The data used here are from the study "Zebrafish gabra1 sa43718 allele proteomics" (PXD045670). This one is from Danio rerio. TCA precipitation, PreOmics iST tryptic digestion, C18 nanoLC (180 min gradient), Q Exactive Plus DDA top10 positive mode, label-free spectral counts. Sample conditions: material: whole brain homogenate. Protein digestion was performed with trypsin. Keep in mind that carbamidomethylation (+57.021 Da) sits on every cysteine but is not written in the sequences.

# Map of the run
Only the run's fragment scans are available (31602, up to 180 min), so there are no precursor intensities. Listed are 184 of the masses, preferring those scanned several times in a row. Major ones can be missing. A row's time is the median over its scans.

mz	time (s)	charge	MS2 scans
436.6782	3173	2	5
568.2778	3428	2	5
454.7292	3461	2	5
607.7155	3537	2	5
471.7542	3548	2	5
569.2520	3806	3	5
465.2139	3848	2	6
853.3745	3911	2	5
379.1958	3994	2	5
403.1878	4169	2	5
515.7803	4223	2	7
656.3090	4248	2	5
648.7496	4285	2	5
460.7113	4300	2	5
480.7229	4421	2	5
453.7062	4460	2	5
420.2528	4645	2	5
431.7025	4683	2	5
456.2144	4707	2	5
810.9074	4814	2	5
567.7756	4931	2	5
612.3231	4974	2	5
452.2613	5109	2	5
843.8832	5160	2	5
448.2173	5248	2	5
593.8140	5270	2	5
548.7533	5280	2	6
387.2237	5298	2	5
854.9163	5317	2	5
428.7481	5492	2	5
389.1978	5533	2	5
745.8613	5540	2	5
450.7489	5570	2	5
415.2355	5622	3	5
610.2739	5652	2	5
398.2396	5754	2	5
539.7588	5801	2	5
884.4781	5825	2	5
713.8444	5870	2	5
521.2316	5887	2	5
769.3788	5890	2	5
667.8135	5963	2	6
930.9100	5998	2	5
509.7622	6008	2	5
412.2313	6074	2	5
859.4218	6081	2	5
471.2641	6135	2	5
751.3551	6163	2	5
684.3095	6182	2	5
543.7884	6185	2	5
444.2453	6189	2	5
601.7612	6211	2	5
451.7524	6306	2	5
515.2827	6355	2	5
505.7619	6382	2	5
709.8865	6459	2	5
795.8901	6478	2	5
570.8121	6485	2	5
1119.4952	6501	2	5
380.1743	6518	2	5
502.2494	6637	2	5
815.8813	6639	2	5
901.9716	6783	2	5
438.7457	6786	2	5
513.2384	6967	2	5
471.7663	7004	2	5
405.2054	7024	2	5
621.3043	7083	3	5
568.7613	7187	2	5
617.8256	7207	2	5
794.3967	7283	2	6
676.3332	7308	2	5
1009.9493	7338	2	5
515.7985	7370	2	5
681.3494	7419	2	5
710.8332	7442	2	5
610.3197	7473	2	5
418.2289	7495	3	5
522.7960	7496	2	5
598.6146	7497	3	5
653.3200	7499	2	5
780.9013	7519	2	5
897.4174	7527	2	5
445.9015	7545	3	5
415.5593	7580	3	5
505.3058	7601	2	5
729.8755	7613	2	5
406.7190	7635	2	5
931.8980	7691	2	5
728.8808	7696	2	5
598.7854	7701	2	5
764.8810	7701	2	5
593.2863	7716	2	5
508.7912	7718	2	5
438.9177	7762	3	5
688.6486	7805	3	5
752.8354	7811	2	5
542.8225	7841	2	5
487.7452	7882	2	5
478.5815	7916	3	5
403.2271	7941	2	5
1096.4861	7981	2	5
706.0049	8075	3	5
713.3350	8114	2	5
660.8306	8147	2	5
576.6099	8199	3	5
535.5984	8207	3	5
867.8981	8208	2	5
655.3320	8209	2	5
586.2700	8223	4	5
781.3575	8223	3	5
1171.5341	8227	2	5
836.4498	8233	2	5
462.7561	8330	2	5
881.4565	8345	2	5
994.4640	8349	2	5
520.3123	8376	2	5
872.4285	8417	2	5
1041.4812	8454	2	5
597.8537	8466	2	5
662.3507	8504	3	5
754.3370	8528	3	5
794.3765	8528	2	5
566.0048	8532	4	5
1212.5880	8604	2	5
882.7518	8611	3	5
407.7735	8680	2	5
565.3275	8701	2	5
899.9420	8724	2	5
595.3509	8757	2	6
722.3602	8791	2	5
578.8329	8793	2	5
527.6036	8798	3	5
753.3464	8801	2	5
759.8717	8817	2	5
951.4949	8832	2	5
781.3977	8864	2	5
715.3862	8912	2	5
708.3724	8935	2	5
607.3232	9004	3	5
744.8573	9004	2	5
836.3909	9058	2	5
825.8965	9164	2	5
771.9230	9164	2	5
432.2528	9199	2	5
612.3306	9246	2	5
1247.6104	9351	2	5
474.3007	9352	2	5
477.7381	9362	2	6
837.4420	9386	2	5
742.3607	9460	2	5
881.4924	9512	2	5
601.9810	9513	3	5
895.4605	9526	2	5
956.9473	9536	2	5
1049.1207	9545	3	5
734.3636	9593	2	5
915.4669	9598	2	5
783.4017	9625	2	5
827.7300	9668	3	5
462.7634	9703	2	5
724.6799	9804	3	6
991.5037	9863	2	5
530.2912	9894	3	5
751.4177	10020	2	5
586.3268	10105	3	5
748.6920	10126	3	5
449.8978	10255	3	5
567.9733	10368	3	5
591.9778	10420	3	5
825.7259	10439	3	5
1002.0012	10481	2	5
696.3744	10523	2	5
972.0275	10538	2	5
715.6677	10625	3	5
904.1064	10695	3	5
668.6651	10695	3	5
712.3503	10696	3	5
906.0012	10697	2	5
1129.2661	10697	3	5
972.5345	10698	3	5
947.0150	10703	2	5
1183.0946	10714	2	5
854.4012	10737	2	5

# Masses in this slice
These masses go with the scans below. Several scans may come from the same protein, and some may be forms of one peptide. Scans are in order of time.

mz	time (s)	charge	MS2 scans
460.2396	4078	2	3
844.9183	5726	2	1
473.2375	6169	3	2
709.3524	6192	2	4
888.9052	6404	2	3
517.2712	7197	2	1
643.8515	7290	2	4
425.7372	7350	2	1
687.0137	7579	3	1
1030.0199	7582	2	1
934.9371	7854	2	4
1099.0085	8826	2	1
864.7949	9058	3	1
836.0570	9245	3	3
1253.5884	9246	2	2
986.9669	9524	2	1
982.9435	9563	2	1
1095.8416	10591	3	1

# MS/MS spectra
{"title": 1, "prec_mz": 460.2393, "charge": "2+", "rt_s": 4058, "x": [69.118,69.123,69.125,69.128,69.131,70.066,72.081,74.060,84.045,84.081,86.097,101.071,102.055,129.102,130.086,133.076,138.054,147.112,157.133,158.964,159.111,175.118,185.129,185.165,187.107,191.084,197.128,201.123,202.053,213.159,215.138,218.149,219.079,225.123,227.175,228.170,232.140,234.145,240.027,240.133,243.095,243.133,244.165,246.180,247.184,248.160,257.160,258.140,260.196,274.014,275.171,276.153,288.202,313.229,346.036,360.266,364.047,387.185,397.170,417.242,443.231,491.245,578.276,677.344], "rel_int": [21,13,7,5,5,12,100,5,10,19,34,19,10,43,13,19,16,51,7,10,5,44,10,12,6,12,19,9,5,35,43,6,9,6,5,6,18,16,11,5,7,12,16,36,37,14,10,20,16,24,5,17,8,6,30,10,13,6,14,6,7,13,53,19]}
Putative peptide: ELVSSQEK [99%]
Peak assignments: 147.112 y1+; 276.153 y2+; 491.245 y4+; 578.276 y5+; 677.344 y6+; 243.133 b2+; 129.102 y1-H2O+; 130.086 y1-NH3+; 387.185 y3-NH3+; 225.123 b2-H2O+; 102.055 a1+; 215.138 a2+; 72.081 immonium V; 84.045 immonium E-H2O; 84.081 immonium K-NH3; 86.097 immonium L/I; 101.071 immonium Q

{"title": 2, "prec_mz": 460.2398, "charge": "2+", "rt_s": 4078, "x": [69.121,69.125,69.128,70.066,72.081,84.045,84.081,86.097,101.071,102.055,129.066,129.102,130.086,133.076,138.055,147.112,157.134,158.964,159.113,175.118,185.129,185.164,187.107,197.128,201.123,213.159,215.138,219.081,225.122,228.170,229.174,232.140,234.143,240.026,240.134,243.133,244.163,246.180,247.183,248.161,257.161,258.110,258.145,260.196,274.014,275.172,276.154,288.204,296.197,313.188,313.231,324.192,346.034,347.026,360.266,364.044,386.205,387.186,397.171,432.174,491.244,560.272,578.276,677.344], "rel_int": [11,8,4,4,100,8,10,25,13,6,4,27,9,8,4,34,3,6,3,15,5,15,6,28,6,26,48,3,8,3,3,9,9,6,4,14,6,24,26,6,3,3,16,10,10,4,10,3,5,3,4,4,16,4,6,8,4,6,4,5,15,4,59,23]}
The same precursor as scan 1 and at about the same time. Recurring here: that scan's b2+, y1+, y2+, y4+, y5+ and y6+.
Putative peptide: ELVSSQEK [99%]
Peak assignments: 147.112 y1+; 276.154 y2+; 491.244 y4+; 578.276 y5+; 677.344 y6+; 243.133 b2+; 129.102 y1-H2O+; 130.086 y1-NH3+; 258.145 y2-H2O+; 386.205 y3-H2O+; 387.186 y3-NH3+; 225.122 b2-H2O+; 324.192 b3-H2O+; 102.055 a1+; 215.138 a2+; 159.113 internal VS-CO; 185.164 internal LV-CO; 187.107 internal VS; 213.159 internal LV; 258.110 internal QE; 432.174 internal SSQE; 72.081 immonium V; 84.045 immonium E-H2O; 84.081 immonium K-NH3; 86.097 immonium L/I; 101.071 immonium Q

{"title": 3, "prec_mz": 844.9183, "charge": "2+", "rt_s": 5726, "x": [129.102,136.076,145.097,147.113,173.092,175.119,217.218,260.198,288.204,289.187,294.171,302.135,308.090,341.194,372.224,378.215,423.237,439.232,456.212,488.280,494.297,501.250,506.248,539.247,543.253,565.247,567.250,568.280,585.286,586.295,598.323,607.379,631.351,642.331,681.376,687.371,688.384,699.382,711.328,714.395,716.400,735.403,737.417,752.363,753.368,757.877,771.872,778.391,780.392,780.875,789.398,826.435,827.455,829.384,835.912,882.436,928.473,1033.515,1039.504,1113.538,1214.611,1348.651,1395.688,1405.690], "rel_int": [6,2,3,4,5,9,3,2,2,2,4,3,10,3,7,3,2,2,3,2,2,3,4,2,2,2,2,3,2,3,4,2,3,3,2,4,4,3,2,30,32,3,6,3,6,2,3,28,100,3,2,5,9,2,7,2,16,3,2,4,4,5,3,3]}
Putative peptide: HRPDSLTPEISDGHK [90%]
Peak assignments: 147.113 y1+; 341.194 y3+; 456.212 y4+; 543.253 y5+; 882.436 y8+; 1395.688 y13+; 294.171 b2+; 506.248 b4+; 1033.515 b9+; 1348.651 b12+; 1405.690 b13+; 771.872 b14++; 129.102 y1-H2O+; 789.398 b7-H2O+; 835.912 prec-H2O++
Another precursor seems to contribute: TAETATGQPAENEVAAK [z=2] - 173.092 b2+; 289.187 y3+; 302.135 b3+; 928.473 y9+; 1214.611 y12+

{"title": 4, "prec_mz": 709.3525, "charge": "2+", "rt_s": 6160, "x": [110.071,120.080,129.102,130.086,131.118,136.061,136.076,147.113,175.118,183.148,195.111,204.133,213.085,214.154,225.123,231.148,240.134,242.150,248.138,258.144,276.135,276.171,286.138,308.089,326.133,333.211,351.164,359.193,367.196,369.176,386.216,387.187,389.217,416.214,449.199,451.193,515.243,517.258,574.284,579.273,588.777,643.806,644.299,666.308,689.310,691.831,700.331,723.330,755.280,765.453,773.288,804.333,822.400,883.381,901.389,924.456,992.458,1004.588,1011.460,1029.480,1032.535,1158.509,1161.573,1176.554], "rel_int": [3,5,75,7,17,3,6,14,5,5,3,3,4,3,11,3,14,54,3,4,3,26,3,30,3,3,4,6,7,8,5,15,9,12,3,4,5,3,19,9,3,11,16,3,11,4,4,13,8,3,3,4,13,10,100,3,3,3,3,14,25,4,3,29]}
Putative peptide: IQFKPDDGTGPDK [99%]
Peak assignments: 147.113 y1+; 359.193 y3+; 416.214 y4+; 517.258 y5+; 574.284 y6+; 689.310 y7+; 804.333 y8+; 901.389 y9+; 451.193 y9++; 1029.480 y10+; 515.243 y10++; 1176.554 y11+; 588.777 y11++; 242.150 b2+; 389.217 b3+; 129.102 y1-H2O+; 130.086 y1-NH3+; 883.381 y9-H2O+; 1011.460 y10-H2O+; 643.806 y12-H2O++; 644.299 y12-NH3++; 225.123 b2-NH3+; 214.154 a2+; 213.085 internal PD; 248.138 internal QF-CO; 276.135 internal QF; 276.171 internal FK; 120.080 immonium F
Another precursor seems to contribute: EKEPIVGSPDYGK [z=2] - 204.133 y2+; 258.144 b2+; 367.196 y3+; 387.187 b3+; 579.273 y5+; 666.308 y6+; 723.330 y7+; 822.400 y8+; 1032.535 y10+; 1161.573 y11+

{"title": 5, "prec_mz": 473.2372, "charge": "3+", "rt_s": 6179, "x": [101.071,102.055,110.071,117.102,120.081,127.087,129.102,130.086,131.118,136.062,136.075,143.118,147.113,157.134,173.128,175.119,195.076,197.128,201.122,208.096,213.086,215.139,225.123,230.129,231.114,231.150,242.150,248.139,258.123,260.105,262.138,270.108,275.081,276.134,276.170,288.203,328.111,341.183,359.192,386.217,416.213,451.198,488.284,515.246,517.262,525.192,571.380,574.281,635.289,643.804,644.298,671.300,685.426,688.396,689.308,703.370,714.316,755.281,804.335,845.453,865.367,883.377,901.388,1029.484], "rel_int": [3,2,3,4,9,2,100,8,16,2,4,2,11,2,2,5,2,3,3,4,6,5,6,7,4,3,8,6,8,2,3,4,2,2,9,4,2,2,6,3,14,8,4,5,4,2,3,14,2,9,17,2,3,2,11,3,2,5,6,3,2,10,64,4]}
Same neutral mass as scan 4, in a different charge state and at about the same time. Recurring here: scan 4's y5+, y6+, y7+, y8+, y9+, y9++, y10+ and y10++.
Putative peptide: IQFKPDDGTGPDK [99%]
Peak assignments: 147.113 y1+; 262.138 y2+; 359.192 y3+; 416.213 y4+; 517.262 y5+; 574.281 y6+; 689.308 y7+; 804.335 y8+; 901.388 y9+; 451.198 y9++; 1029.484 y10+; 515.246 y10++; 242.150 b2+; 129.102 y1-H2O+; 130.086 y1-NH3+; 341.183 y3-H2O+; 671.300 y7-H2O+; 883.377 y9-H2O+; 643.804 y12-H2O++; 644.298 y12-NH3++; 225.123 b2-NH3+; 213.086 internal PD; 248.139 internal QF-CO; 270.108 internal GPD; 276.134 internal QF; 276.170 internal FK; 328.111 internal PDD; 101.071 immonium Q; 120.081 immonium F

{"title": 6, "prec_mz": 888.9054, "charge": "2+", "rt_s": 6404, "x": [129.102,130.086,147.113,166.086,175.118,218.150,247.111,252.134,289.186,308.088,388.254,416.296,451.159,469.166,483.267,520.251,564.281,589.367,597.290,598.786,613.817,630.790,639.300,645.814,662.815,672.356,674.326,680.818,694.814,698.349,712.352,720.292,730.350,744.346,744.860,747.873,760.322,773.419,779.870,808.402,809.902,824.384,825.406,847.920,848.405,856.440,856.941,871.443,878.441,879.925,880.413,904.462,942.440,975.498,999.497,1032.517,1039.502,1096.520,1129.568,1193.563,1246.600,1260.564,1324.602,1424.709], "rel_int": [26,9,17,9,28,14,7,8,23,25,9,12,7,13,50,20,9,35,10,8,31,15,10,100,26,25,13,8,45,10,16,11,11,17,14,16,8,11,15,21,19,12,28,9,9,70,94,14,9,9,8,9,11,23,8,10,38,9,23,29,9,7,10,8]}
Putative peptide: EEGGGGPPGPPGTGM[Oxidation]PPGGR [90%]
Peak assignments: 175.118 y1+; 483.267 y5+; 942.440 y10+; 1039.502 y11+; 520.251 y11++; 1096.520 y12+; 1193.563 y13+; 597.290 y13++; 645.814 y14++; 674.326 y15++; 824.384 y19++; 878.441 y10-CH4SO+; 975.498 y11-CH4SO+; 1032.517 y12-CH4SO+; 1129.568 y13-CH4SO+; 613.817 y14-CH4SO++; 469.166 b6-H2O+; 720.292 b9-H2O+; 252.134 internal GPP

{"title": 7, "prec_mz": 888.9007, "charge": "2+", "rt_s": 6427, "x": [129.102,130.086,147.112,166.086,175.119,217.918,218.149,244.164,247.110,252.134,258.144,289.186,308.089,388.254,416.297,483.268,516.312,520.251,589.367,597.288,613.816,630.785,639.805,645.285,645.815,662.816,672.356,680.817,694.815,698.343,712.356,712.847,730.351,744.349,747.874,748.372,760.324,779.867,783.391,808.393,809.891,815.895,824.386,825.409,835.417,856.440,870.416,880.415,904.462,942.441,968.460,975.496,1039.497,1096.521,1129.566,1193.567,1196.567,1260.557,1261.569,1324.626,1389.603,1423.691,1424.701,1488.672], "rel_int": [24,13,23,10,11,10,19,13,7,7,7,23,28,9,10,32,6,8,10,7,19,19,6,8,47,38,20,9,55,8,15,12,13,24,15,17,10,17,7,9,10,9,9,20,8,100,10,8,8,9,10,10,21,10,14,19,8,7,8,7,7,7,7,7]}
The same precursor as scan 6 and at about the same time. Shared peaks include scan 6's y10+, y11+, y11++, y12+, y13+, y13++, y14++ and y19++.
Putative peptide: EEGGGGPPGPPGTGM[Oxidation]PPGGR [90%]
Peak assignments: 175.119 y1+; 483.268 y5+; 942.441 y10+; 1039.497 y11+; 520.251 y11++; 1096.521 y12+; 1193.567 y13+; 597.288 y13++; 645.815 y14++; 824.386 y19++; 975.496 y11-CH4SO+; 1129.566 y13-CH4SO+; 613.816 y14-CH4SO++
Another precursor seems to contribute: VM[Oxidation]ADIREHYEQVAAK [z=2] - 147.112 y1+; 218.149 y2+; 247.110 b2+; 289.186 y3+; 388.254 y4+; 516.312 y5+; 968.460 b8+; 1260.557 b10+

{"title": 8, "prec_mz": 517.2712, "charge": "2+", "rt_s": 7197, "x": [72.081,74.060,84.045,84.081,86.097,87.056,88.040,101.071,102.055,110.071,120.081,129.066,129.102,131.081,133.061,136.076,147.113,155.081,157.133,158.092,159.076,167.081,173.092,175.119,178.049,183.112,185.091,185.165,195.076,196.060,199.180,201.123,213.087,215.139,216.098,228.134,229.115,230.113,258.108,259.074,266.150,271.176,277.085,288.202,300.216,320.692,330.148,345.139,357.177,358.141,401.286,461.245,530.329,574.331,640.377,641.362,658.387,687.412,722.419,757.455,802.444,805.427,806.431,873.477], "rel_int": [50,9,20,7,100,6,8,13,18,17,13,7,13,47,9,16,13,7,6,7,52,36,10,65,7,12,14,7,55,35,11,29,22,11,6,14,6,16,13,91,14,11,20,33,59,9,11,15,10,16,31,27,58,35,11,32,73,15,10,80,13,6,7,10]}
Putative peptide: EM[Oxidation]VQEILR [99%]
Peak assignments: 175.119 y1+; 288.202 y2+; 401.286 y3+; 530.329 y4+; 658.387 y5+; 757.455 y6+; 277.085 b2+; 158.092 y1-NH3+; 271.176 y2-NH3+; 640.377 y5-H2O+; 641.362 y5-NH3+; 320.692 y5-H2O++; 213.087 b2-CH4SO+; 259.074 b2-H2O+; 358.141 b3-H2O+; 102.055 a1+; 228.134 internal VQ; 230.113 internal QE-CO; 258.108 internal QE; 357.177 internal VQE; 72.081 immonium V; 84.045 immonium E-H2O; 86.097 immonium L/I; 101.071 immonium Q

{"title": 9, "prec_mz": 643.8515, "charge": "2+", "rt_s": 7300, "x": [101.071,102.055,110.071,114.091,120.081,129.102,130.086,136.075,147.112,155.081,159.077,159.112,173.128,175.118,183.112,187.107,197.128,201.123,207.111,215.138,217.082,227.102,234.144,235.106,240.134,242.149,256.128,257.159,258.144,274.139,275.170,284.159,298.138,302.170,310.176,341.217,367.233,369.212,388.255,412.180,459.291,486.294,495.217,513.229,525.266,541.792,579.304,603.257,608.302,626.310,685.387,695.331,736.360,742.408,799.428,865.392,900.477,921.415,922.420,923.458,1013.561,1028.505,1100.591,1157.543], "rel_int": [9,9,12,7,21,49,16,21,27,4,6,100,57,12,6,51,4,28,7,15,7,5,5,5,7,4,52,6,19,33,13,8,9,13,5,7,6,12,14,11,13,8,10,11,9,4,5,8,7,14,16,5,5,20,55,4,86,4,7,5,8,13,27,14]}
Putative peptide: SVSITGGPEAIQK [99%]
Peak assignments: 147.112 y1+; 275.170 y2+; 388.255 y3+; 459.291 y4+; 685.387 y6+; 742.408 y7+; 799.428 y8+; 900.477 y9+; 1013.561 y10+; 1100.591 y11+; 187.107 b2+; 274.139 b3+; 129.102 y1-H2O+; 130.086 y1-NH3+; 257.159 y2-H2O+; 258.144 y2-NH3+; 541.792 y11-H2O++; 256.128 b3-H2O+; 369.212 b4-H2O+; 159.112 a2+; 155.081 internal GP; 159.077 internal TG; 173.128 internal SI-CO; 183.112 internal SI-H2O; 197.128 internal IT-H2O; 201.123 internal SI; 215.138 internal IT; 227.102 internal PE; 242.149 internal IQ; 284.159 internal SIT-H2O; 298.138 internal PEA; 302.170 internal SIT; 101.071 immonium Q; 102.055 immonium E

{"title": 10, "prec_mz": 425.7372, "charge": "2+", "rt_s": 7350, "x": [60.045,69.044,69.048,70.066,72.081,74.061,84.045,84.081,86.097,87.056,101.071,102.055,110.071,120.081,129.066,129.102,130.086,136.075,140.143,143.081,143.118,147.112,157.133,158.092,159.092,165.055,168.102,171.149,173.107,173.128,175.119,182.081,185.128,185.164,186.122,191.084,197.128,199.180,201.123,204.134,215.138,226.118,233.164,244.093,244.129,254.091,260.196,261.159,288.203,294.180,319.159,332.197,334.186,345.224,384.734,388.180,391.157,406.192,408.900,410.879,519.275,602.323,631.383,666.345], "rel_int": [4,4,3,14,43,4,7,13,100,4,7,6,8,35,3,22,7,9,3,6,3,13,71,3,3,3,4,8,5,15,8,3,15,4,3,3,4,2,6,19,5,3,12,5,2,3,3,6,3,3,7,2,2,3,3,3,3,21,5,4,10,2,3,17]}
Putative peptide: AIFLSDGK [99%]
Peak assignments: 147.112 y1+; 204.134 y2+; 319.159 y3+; 406.192 y4+; 519.275 y5+; 666.345 y6+; 185.128 b2+; 332.197 b3+; 129.102 y1-H2O+; 130.086 y1-NH3+; 186.122 y2-H2O+; 388.180 y4-H2O+; 157.133 a2+; 173.128 internal LS-CO; 201.123 internal LS; 233.164 internal IF-CO; 261.159 internal IF; 60.045 immonium S; 84.081 immonium K-NH3; 86.097 immonium L/I; 120.081 immonium F

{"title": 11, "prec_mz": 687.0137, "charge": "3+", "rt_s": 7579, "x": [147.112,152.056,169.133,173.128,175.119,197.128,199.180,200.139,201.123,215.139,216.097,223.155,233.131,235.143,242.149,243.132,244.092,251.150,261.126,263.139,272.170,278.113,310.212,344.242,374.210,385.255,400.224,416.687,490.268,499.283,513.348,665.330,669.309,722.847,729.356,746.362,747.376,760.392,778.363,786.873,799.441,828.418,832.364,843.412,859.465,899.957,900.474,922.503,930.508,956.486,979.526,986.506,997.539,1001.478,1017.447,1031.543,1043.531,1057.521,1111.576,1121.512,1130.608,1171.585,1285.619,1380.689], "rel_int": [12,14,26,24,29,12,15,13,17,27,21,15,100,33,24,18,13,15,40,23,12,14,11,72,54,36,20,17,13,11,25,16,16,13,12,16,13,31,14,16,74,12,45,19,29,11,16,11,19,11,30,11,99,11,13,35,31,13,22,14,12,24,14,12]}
Putative peptide: M[Oxidation]ILIQDASQGPNM[Oxidation]DKPLR [99%]
Peak assignments: 175.119 y1+; 385.255 y3+; 513.348 y4+; 986.506 y8+; 1043.531 y9+; 1171.585 y10+; 665.330 y12++; 722.847 y13++; 786.873 y14++; 843.412 y15++; 899.957 y16++; 261.126 b2+; 374.210 b3+; 922.503 y8-CH4SO+; 979.526 y9-CH4SO+; 1380.689 y13-CH4SO+; 778.363 y14-NH3++; 197.128 b2-CH4SO+; 310.212 b3-CH4SO+; 233.131 a2+
Another precursor seems to contribute: EIVTAVTVQEQR [z=2] - 243.132 b2+; 760.392 y6+; 859.465 y7+; 1031.543 y9+; 1130.608 y10+

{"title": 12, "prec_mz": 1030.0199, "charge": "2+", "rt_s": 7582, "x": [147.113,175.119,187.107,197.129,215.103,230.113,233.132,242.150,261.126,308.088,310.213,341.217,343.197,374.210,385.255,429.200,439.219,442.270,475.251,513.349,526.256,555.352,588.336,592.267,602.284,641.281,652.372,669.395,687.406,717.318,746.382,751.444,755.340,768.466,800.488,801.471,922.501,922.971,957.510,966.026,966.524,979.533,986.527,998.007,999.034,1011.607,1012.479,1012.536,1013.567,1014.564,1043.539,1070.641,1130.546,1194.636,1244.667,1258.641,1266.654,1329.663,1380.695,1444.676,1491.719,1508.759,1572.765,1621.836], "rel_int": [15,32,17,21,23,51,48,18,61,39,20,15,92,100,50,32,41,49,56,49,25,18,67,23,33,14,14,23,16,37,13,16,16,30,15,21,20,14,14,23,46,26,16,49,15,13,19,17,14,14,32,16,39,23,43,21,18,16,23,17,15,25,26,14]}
The same neutral mass as scan 11, in a different charge state and at about the same time. Shared peaks include scan 11's b2+, b3+, y1+, y3+, y4+, y8+ and y9+.
Putative peptide: M[Oxidation]ILIQDASQGPNM[Oxidation]DKPLR [99%]
Peak assignments: 175.119 y1+; 385.255 y3+; 513.349 y4+; 986.527 y8+; 1043.539 y9+; 1258.641 y11+; 1329.663 y12+; 1444.676 y13+; 1572.765 y14+; 261.126 b2+; 374.210 b3+; 979.533 y9-CH4SO+; 1380.695 y13-CH4SO+; 1621.836 y15-CH4SO+; 197.129 b2-CH4SO+; 310.213 b3-CH4SO+; 233.132 a2+

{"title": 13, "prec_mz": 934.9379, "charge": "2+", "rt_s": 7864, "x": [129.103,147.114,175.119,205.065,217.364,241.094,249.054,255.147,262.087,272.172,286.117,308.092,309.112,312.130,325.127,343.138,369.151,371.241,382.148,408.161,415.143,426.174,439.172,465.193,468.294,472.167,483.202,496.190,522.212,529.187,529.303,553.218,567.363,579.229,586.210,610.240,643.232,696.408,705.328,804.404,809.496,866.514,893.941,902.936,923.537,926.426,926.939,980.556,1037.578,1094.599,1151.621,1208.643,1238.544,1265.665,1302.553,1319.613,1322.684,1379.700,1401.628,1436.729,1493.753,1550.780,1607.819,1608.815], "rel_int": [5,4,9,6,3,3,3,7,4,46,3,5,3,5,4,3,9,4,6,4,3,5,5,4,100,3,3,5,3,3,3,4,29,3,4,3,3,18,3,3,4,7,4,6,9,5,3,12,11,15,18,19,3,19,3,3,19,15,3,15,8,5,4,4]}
Putative peptide: M[Oxidation]GGGGGGGGGGGGGGGGIEVPVPR [99%]
Peak assignments: 175.119 y1+; 272.172 y2+; 371.241 y3+; 468.294 y4+; 567.363 y5+; 696.408 y6+; 809.496 y7+; 866.514 y8+; 923.537 y9+; 980.556 y10+; 1037.578 y11+; 1094.599 y12+; 1151.621 y13+; 1208.643 y14+; 1265.665 y15+; 1322.684 y16+; 1379.700 y17+; 1436.729 y18+; 1493.753 y19+; 1550.780 y20+; 804.404 y21++; 205.065 b2+; 262.087 b3+; 255.147 y2-NH3+; 312.130 b5-CH4SO+; 369.151 b6-CH4SO+; 415.143 b6-H2O+; 426.174 b7-CH4SO+; 472.167 b7-H2O+; 529.187 b8-H2O+; 586.210 b9-H2O+; 643.232 b10-H2O+; 902.936 prec-CH4SO++; 926.426 prec-NH3++

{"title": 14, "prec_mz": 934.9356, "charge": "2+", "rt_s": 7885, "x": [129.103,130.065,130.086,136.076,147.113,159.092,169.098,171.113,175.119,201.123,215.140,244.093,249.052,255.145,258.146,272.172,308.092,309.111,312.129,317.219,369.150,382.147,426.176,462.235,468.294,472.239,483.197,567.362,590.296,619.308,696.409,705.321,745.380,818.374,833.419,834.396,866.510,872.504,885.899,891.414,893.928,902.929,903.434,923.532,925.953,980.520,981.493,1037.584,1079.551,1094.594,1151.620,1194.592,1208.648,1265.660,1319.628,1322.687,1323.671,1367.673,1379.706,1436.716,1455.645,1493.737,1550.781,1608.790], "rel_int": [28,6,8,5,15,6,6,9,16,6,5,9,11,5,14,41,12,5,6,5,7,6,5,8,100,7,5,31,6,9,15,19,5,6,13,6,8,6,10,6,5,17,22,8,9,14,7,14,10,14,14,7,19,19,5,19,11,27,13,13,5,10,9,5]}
Same precursor as scan 13 and at about the same time. Recurring here: that scan's y13+, y14+, y15+, y16+, y17+, y18+, y19+ and y20+.
Putative peptide: M[Oxidation]GGGGGGGGGGGGGGGGIEVPVPR [99%]
Peak assignments: 175.119 y1+; 272.172 y2+; 468.294 y4+; 567.362 y5+; 696.409 y6+; 866.510 y8+; 923.532 y9+; 1037.584 y11+; 1094.594 y12+; 1151.620 y13+; 1208.648 y14+; 1265.660 y15+; 1322.687 y16+; 1379.706 y17+; 1436.716 y18+; 1493.737 y19+; 1550.781 y20+; 255.145 y2-NH3+; 312.129 b5-CH4SO+; 369.150 b6-CH4SO+; 426.176 b7-CH4SO+; 483.197 b8-CH4SO+; 171.113 internal GI

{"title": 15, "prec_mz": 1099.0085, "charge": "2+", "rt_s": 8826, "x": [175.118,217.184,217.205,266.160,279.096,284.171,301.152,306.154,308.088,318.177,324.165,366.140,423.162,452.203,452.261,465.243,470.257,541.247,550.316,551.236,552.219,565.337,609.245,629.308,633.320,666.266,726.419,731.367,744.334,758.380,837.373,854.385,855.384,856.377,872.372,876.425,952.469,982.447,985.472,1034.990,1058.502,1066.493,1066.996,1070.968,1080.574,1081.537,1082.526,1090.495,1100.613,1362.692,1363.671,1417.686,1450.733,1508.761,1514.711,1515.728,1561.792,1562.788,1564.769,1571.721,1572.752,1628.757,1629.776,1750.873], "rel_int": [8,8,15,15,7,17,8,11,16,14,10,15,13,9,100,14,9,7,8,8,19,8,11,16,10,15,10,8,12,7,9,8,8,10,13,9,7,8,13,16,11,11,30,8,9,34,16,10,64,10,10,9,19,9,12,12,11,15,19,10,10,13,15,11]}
Putative peptide: GPGGNWGGPPGSEM[Oxidation]TFSIPAHK [90%]
Peak assignments: 284.171 y2+; 452.261 y4+; 565.337 y5+; 1417.686 y13+; 1514.711 y14+; 1571.721 y15+; 1628.757 y16+; 266.160 y2-H2O+; 1564.769 y16-CH4SO+; 366.140 b5-NH3+; 551.236 b6-H2O+; 552.219 b6-NH3+; 609.245 b7-NH3+; 666.266 b8-NH3+; 1066.996 prec-CH4SO++; 1090.495 prec-NH3++; 306.154 internal PAH

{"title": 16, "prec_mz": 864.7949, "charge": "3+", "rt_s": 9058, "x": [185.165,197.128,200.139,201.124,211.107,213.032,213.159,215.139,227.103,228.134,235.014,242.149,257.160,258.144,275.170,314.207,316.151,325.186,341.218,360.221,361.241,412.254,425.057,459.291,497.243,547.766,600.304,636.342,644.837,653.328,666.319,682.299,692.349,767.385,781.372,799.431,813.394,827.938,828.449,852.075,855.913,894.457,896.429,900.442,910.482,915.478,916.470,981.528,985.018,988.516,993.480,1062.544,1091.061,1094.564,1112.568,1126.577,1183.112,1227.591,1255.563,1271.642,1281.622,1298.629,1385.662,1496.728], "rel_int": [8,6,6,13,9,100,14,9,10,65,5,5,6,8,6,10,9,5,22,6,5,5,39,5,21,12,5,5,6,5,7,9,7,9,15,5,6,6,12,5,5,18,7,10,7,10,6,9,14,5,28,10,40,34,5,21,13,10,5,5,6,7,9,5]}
Compared with scan 9, this peptide measures about 1305.67 Da heavier. Shared peaks include that scan's y2+, y4+ and y8+.
Putative peptide: VQIAPDSGGLPDRSVSITGGPEAIQK [90%]
Peak assignments: 275.170 y2+; 459.291 y4+; 799.431 y8+; 827.938 y16++; 985.018 y20++; 1091.061 y22++; 1126.577 y23++; 1183.112 y24++; 228.134 b2+; 341.218 b3+; 412.254 b4+; 257.160 y2-H2O+; 258.144 y2-NH3+; 211.107 b2-NH3+; 644.837 b13-H2O++; 200.139 a2+; 325.186 internal GGLP

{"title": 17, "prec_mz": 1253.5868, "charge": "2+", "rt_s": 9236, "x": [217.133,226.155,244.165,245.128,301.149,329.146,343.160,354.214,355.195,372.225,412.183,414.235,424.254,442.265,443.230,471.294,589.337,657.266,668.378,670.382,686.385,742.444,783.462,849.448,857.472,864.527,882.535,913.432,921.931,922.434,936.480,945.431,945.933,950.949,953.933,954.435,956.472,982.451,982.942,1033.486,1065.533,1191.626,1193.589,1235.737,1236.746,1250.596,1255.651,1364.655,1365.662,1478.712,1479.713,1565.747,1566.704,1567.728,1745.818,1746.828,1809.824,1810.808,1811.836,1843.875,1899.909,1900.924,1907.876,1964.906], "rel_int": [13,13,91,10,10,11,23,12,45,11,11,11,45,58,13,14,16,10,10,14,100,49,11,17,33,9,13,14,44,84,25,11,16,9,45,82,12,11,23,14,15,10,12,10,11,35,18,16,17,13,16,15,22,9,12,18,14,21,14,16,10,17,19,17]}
Putative peptide: IGGDVTGPPM[Oxidation]SNNGGAESYPFPTPK [99%]
Peak assignments: 244.165 y2+; 442.265 y4+; 589.337 y5+; 686.385 y6+; 849.448 y7+; 936.480 y8+; 1065.533 y9+; 1193.589 y11+; 1250.596 y12+; 1364.655 y13+; 1478.712 y14+; 1565.747 y15+; 1809.824 y17+; 953.933 y18++; 982.451 y19++; 343.160 b4+; 226.155 y2-H2O+; 424.254 y4-H2O+; 668.378 y6-H2O+; 1745.818 y17-CH4SO+; 921.931 y18-CH4SO++; 945.431 y18-NH3++; 329.146 internal GGDV; 355.195 internal VTGP; 443.230 internal PFPT; 657.266 internal PPM[Oxidation]SNN; 922.434 y18-CH4SO++ M+1; 945.933 y18-NH3++ M+1; 954.435 y18++ M+1; 1365.662 y13+ M+1; 1479.713 y14+ M+1; 1746.828 y17-CH4SO+ M+1

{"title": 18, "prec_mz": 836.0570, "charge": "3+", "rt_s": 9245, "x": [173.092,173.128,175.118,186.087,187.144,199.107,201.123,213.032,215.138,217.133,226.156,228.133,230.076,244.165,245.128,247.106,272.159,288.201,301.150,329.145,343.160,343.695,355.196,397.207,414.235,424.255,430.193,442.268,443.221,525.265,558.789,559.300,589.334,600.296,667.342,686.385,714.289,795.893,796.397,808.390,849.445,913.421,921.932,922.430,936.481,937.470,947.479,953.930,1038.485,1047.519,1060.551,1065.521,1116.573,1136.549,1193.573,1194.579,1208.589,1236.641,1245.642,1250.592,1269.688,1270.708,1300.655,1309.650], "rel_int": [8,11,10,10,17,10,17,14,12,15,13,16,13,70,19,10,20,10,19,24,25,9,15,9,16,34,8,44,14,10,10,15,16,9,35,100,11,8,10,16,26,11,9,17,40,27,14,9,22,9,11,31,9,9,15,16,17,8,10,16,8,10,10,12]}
Same neutral mass as scan 17, at another charge and at about the same time. The peaks in common include that scan's y5+, y6+, y7+, y8+, y9+, y11+, y12+ and y18++.
Putative peptide: IGGDVTGPPM[Oxidation]SNNGGAESYPFPTPK [99%]
Peak assignments: 244.165 y2+; 442.268 y4+; 589.334 y5+; 686.385 y6+; 343.695 y6++; 849.445 y7+; 936.481 y8+; 1065.521 y9+; 1136.549 y10+; 1193.573 y11+; 1250.592 y12+; 953.930 y18++; 228.133 b3+; 343.160 b4+; 600.296 b7+; 226.156 y2-H2O+; 424.255 y4-H2O+; 1047.519 y9-H2O+; 921.932 y18-CH4SO++; 525.265 b6-H2O+; 173.128 internal VT-CO; 186.087 internal GGA; 199.107 internal PT; 201.123 internal VT; 217.133 internal PF-CO; 230.076 internal GGD; 245.128 internal PF; 329.145 internal GGDV; 355.196 internal VTGP; 922.430 y18-CH4SO++ M+1; 1194.579 y11+ M+1

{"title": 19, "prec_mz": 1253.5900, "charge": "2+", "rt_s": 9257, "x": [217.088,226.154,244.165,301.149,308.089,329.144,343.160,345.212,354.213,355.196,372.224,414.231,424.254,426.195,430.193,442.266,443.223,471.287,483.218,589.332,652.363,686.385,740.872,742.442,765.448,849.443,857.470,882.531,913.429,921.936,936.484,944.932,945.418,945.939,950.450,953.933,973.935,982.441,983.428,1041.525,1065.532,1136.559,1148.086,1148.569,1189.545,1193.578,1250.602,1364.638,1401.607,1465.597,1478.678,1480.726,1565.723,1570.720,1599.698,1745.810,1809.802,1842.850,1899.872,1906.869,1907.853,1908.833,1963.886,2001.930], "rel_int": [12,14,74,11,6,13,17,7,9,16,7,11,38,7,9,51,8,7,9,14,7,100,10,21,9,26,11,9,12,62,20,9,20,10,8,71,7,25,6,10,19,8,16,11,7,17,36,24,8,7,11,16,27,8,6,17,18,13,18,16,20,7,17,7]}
Same precursor as scan 17 and at about the same time. The peaks in common include scan 17's y9+, y11+, y12+, y13+, y15+, y17+, y18++ and y19++.
Putative peptide: IGGDVTGPPM[Oxidation]SNNGGAESYPFPTPK [90%]
Peak assignments: 244.165 y2+; 345.212 y3+; 442.266 y4+; 589.332 y5+; 686.385 y6+; 849.443 y7+; 936.484 y8+; 1065.532 y9+; 1136.559 y10+; 1193.578 y11+; 1250.602 y12+; 1364.638 y13+; 1478.678 y14+; 1565.723 y15+; 1809.802 y17+; 1906.869 y18+; 953.933 y18++; 1963.886 y19+; 982.441 y19++; 343.160 b4+; 226.154 y2-H2O+; 424.254 y4-H2O+; 1745.810 y17-CH4SO+; 1842.850 y18-CH4SO+; 921.936 y18-CH4SO++; 944.932 y18-H2O++; 945.418 y18-NH3++; 1899.872 y19-CH4SO+; 950.450 y19-CH4SO++; 973.935 y19-NH3++; 329.144 internal GGDV; 355.196 internal VTGP

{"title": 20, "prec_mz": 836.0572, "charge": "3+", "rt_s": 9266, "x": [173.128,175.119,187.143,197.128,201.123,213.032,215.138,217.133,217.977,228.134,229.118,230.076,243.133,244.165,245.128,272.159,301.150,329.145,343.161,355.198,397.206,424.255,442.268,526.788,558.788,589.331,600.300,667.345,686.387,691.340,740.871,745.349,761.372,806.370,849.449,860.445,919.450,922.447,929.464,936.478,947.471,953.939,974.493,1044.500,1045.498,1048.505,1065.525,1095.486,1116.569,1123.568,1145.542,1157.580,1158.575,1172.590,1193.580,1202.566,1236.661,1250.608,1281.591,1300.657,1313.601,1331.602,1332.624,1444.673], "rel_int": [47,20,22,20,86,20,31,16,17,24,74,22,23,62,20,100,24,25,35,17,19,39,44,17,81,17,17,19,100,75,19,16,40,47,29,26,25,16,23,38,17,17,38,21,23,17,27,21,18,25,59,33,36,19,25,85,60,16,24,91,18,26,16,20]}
The same precursor as scan 18 and at about the same time. Recurring here: scan 18's y5+, y6+, y7+, y8+, y9+, y11+, y12+ and y18++.
Putative peptide: IGGDVTGPPM[Oxidation]SNNGGAESYPFPTPK [99%]
Peak assignments: 244.165 y2+; 442.268 y4+; 589.331 y5+; 686.387 y6+; 849.449 y7+; 936.478 y8+; 1065.525 y9+; 1193.580 y11+; 1250.608 y12+; 953.939 y18++; 228.134 b3+; 343.161 b4+; 600.300 b7+; 1313.601 b14+; 424.255 y4-H2O+; 919.450 y8-NH3+; 1048.505 y9-NH3+; 230.076 internal GGD; 329.145 internal GGDV; 355.198 internal VTGP

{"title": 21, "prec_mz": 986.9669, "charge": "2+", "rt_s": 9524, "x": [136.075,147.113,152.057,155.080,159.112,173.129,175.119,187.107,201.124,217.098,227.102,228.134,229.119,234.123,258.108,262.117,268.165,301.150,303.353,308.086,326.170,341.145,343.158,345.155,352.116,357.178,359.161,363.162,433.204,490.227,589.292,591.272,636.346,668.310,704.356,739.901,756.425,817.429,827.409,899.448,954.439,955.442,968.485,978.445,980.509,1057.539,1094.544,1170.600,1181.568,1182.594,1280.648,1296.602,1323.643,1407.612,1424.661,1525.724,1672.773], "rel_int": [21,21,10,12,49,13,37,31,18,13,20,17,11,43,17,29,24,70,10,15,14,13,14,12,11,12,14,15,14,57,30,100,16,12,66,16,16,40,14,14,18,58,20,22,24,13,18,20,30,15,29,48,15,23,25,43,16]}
Putative peptide: SVNFTQDSNYLLTGGNDK [99%]
Peak assignments: 147.113 y1+; 433.204 y4+; 490.227 y5+; 591.272 y6+; 704.356 y7+; 980.509 y9+; 1094.544 y10+; 1181.568 y11+; 1296.602 y12+; 1424.661 y13+; 1525.724 y14+; 1672.773 y15+; 187.107 b2+; 301.150 b3+; 159.112 a2+; 978.445 prec-NH3++; 234.123 internal NF-CO; 262.117 internal NF; 345.155 internal NFT-H2O; 363.162 internal NFT; 136.075 immonium Y

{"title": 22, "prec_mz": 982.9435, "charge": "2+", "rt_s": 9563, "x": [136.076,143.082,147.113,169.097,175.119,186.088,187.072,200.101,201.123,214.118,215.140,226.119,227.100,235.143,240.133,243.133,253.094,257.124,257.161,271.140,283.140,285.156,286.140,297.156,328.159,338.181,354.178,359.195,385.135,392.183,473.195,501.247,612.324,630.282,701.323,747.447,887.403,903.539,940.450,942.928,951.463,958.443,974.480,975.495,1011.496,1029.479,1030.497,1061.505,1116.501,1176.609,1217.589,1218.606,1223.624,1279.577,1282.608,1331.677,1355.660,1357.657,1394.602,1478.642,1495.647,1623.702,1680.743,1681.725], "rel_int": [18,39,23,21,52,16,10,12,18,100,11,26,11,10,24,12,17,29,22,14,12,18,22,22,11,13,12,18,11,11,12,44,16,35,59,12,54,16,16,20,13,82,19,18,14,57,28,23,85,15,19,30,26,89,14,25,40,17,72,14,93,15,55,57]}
Putative peptide: AAAAGQTDYSAAWAEYYR [99%]
Peak assignments: 175.119 y1+; 338.181 y2+; 501.247 y3+; 630.282 y4+; 701.323 y5+; 887.403 y6+; 958.443 y7+; 1029.479 y8+; 1116.501 y9+; 1279.577 y10+; 1394.602 y11+; 1495.647 y12+; 1623.702 y13+; 1680.743 y14+; 143.082 b2+; 214.118 b3+; 285.156 b4+; 1478.642 y12-NH3+; 257.161 a4+; 186.088 internal GQ; 257.124 internal AGQ; 271.140 internal AAAG; 328.159 internal AAGQ; 136.076 immonium Y

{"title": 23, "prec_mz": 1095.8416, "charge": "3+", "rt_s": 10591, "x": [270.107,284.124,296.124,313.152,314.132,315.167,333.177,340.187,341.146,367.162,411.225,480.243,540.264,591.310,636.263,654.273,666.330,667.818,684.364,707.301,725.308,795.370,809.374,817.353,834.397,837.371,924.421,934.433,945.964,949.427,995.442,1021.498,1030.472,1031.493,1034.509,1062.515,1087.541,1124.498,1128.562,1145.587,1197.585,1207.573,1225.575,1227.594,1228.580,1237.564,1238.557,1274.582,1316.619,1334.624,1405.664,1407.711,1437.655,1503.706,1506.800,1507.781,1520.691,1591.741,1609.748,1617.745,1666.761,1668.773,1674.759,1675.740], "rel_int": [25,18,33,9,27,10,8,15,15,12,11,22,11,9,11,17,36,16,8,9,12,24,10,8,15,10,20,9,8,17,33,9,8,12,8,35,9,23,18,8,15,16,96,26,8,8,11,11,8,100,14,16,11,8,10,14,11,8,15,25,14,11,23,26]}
Putative peptide: KSDLFQDDLYPDTAGPDAPLEAEEWFEGK as its M+2 isotope [99%]
Peak assignments: 333.177 y3+; 480.243 y4+; 666.330 y5+; 795.370 y6+; 924.421 y7+; 995.442 y8+; 1124.498 y9+; 1237.564 y10+; 1334.624 y11+; 667.818 y11++; 1405.664 y12+; 1520.691 y13+; 1617.745 y14+; 809.374 y14++; 1674.759 y15+; 591.310 b5+; 834.397 b7+; 949.427 b8+; 1062.515 b9+; 1225.575 b10+; 1437.655 b12+; 1609.748 b14+; 1666.761 b15+; 315.167 y3-H2O+; 1316.619 y11-H2O+; 313.152 b3-H2O+; 314.132 b3-NH3+; 1207.573 b10-H2O+; 1591.741 b14-H2O+; 1197.585 a10+; 270.107 internal GPD; 284.124 internal PDA; 340.187 internal PLE; 341.146 internal AGPD; 411.225 internal APLE; 540.264 internal PLEAE; 1238.557 y10+ M+1

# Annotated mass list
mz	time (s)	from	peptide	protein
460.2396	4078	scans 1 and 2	ELVSSQEK	coro1ca
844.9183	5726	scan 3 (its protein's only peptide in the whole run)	HRPDSLTPEISDGHK	irf2bp2a (rests on one peptide)
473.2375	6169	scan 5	IQFKPDDGTGPDK	khsrp
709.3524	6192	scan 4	IQFKPDDGTGPDK	khsrp
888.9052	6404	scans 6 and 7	EEGGGGPPGPPGTGM[Oxidation]PPGGR	khsrp
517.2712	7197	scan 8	EM[Oxidation]VQEILR	khsrp
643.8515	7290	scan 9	SVSITGGPEAIQK	khsrp
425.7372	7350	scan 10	AIFLSDGK	coro1ca
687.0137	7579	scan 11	M[Oxidation]ILIQDASQGPNM[Oxidation]DKPLR	khsrp
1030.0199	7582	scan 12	M[Oxidation]ILIQDASQGPNM[Oxidation]DKPLR	khsrp
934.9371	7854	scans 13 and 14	M[Oxidation]GGGGGGGGGGGGGGGGIEVPVPR	khsrp
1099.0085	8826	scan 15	GPGGNWGGPPGSEM[Oxidation]TFSIPAHK	khsrp
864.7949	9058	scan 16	VQIAPDSGGLPDRSVSITGGPEAIQK	khsrp
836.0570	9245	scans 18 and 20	IGGDVTGPPM[Oxidation]SNNGGAESYPFPTPK	khsrp
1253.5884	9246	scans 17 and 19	IGGDVTGPPM[Oxidation]SNNGGAESYPFPTPK	khsrp
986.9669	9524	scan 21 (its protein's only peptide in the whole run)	SVNFTQDSNYLLTGGNDK	strap (rests on one peptide)
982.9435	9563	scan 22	AAAAGQTDYSAAWAEYYR	khsrp
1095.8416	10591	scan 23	KSDLFQDDLYPDTAGPDAPLEAEEWFEGK as its M+2 isotope	coro1ca

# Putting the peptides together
- Scans 1, 2, 10 and 23: 3 peptides of Coronin-1C-A (coro1ca, B0R0D7). These scans cover residues 225-232, 354-382 and 453-460 of its 474 residues.
- Scans 4, 5, 6, 7, 8, 9, 11, 12, 13, 14, 15, 16, 17, 18, 19, 20 and 22: 10 peptides of Far upstream element-binding protein 2 (khsrp, A0A8M1ND02). These scans cover residues 40-64, 140-165, 226-243, 256-263, 279-302, 327-339, 368-387, 392-413 and 623-640 of its 666 residues.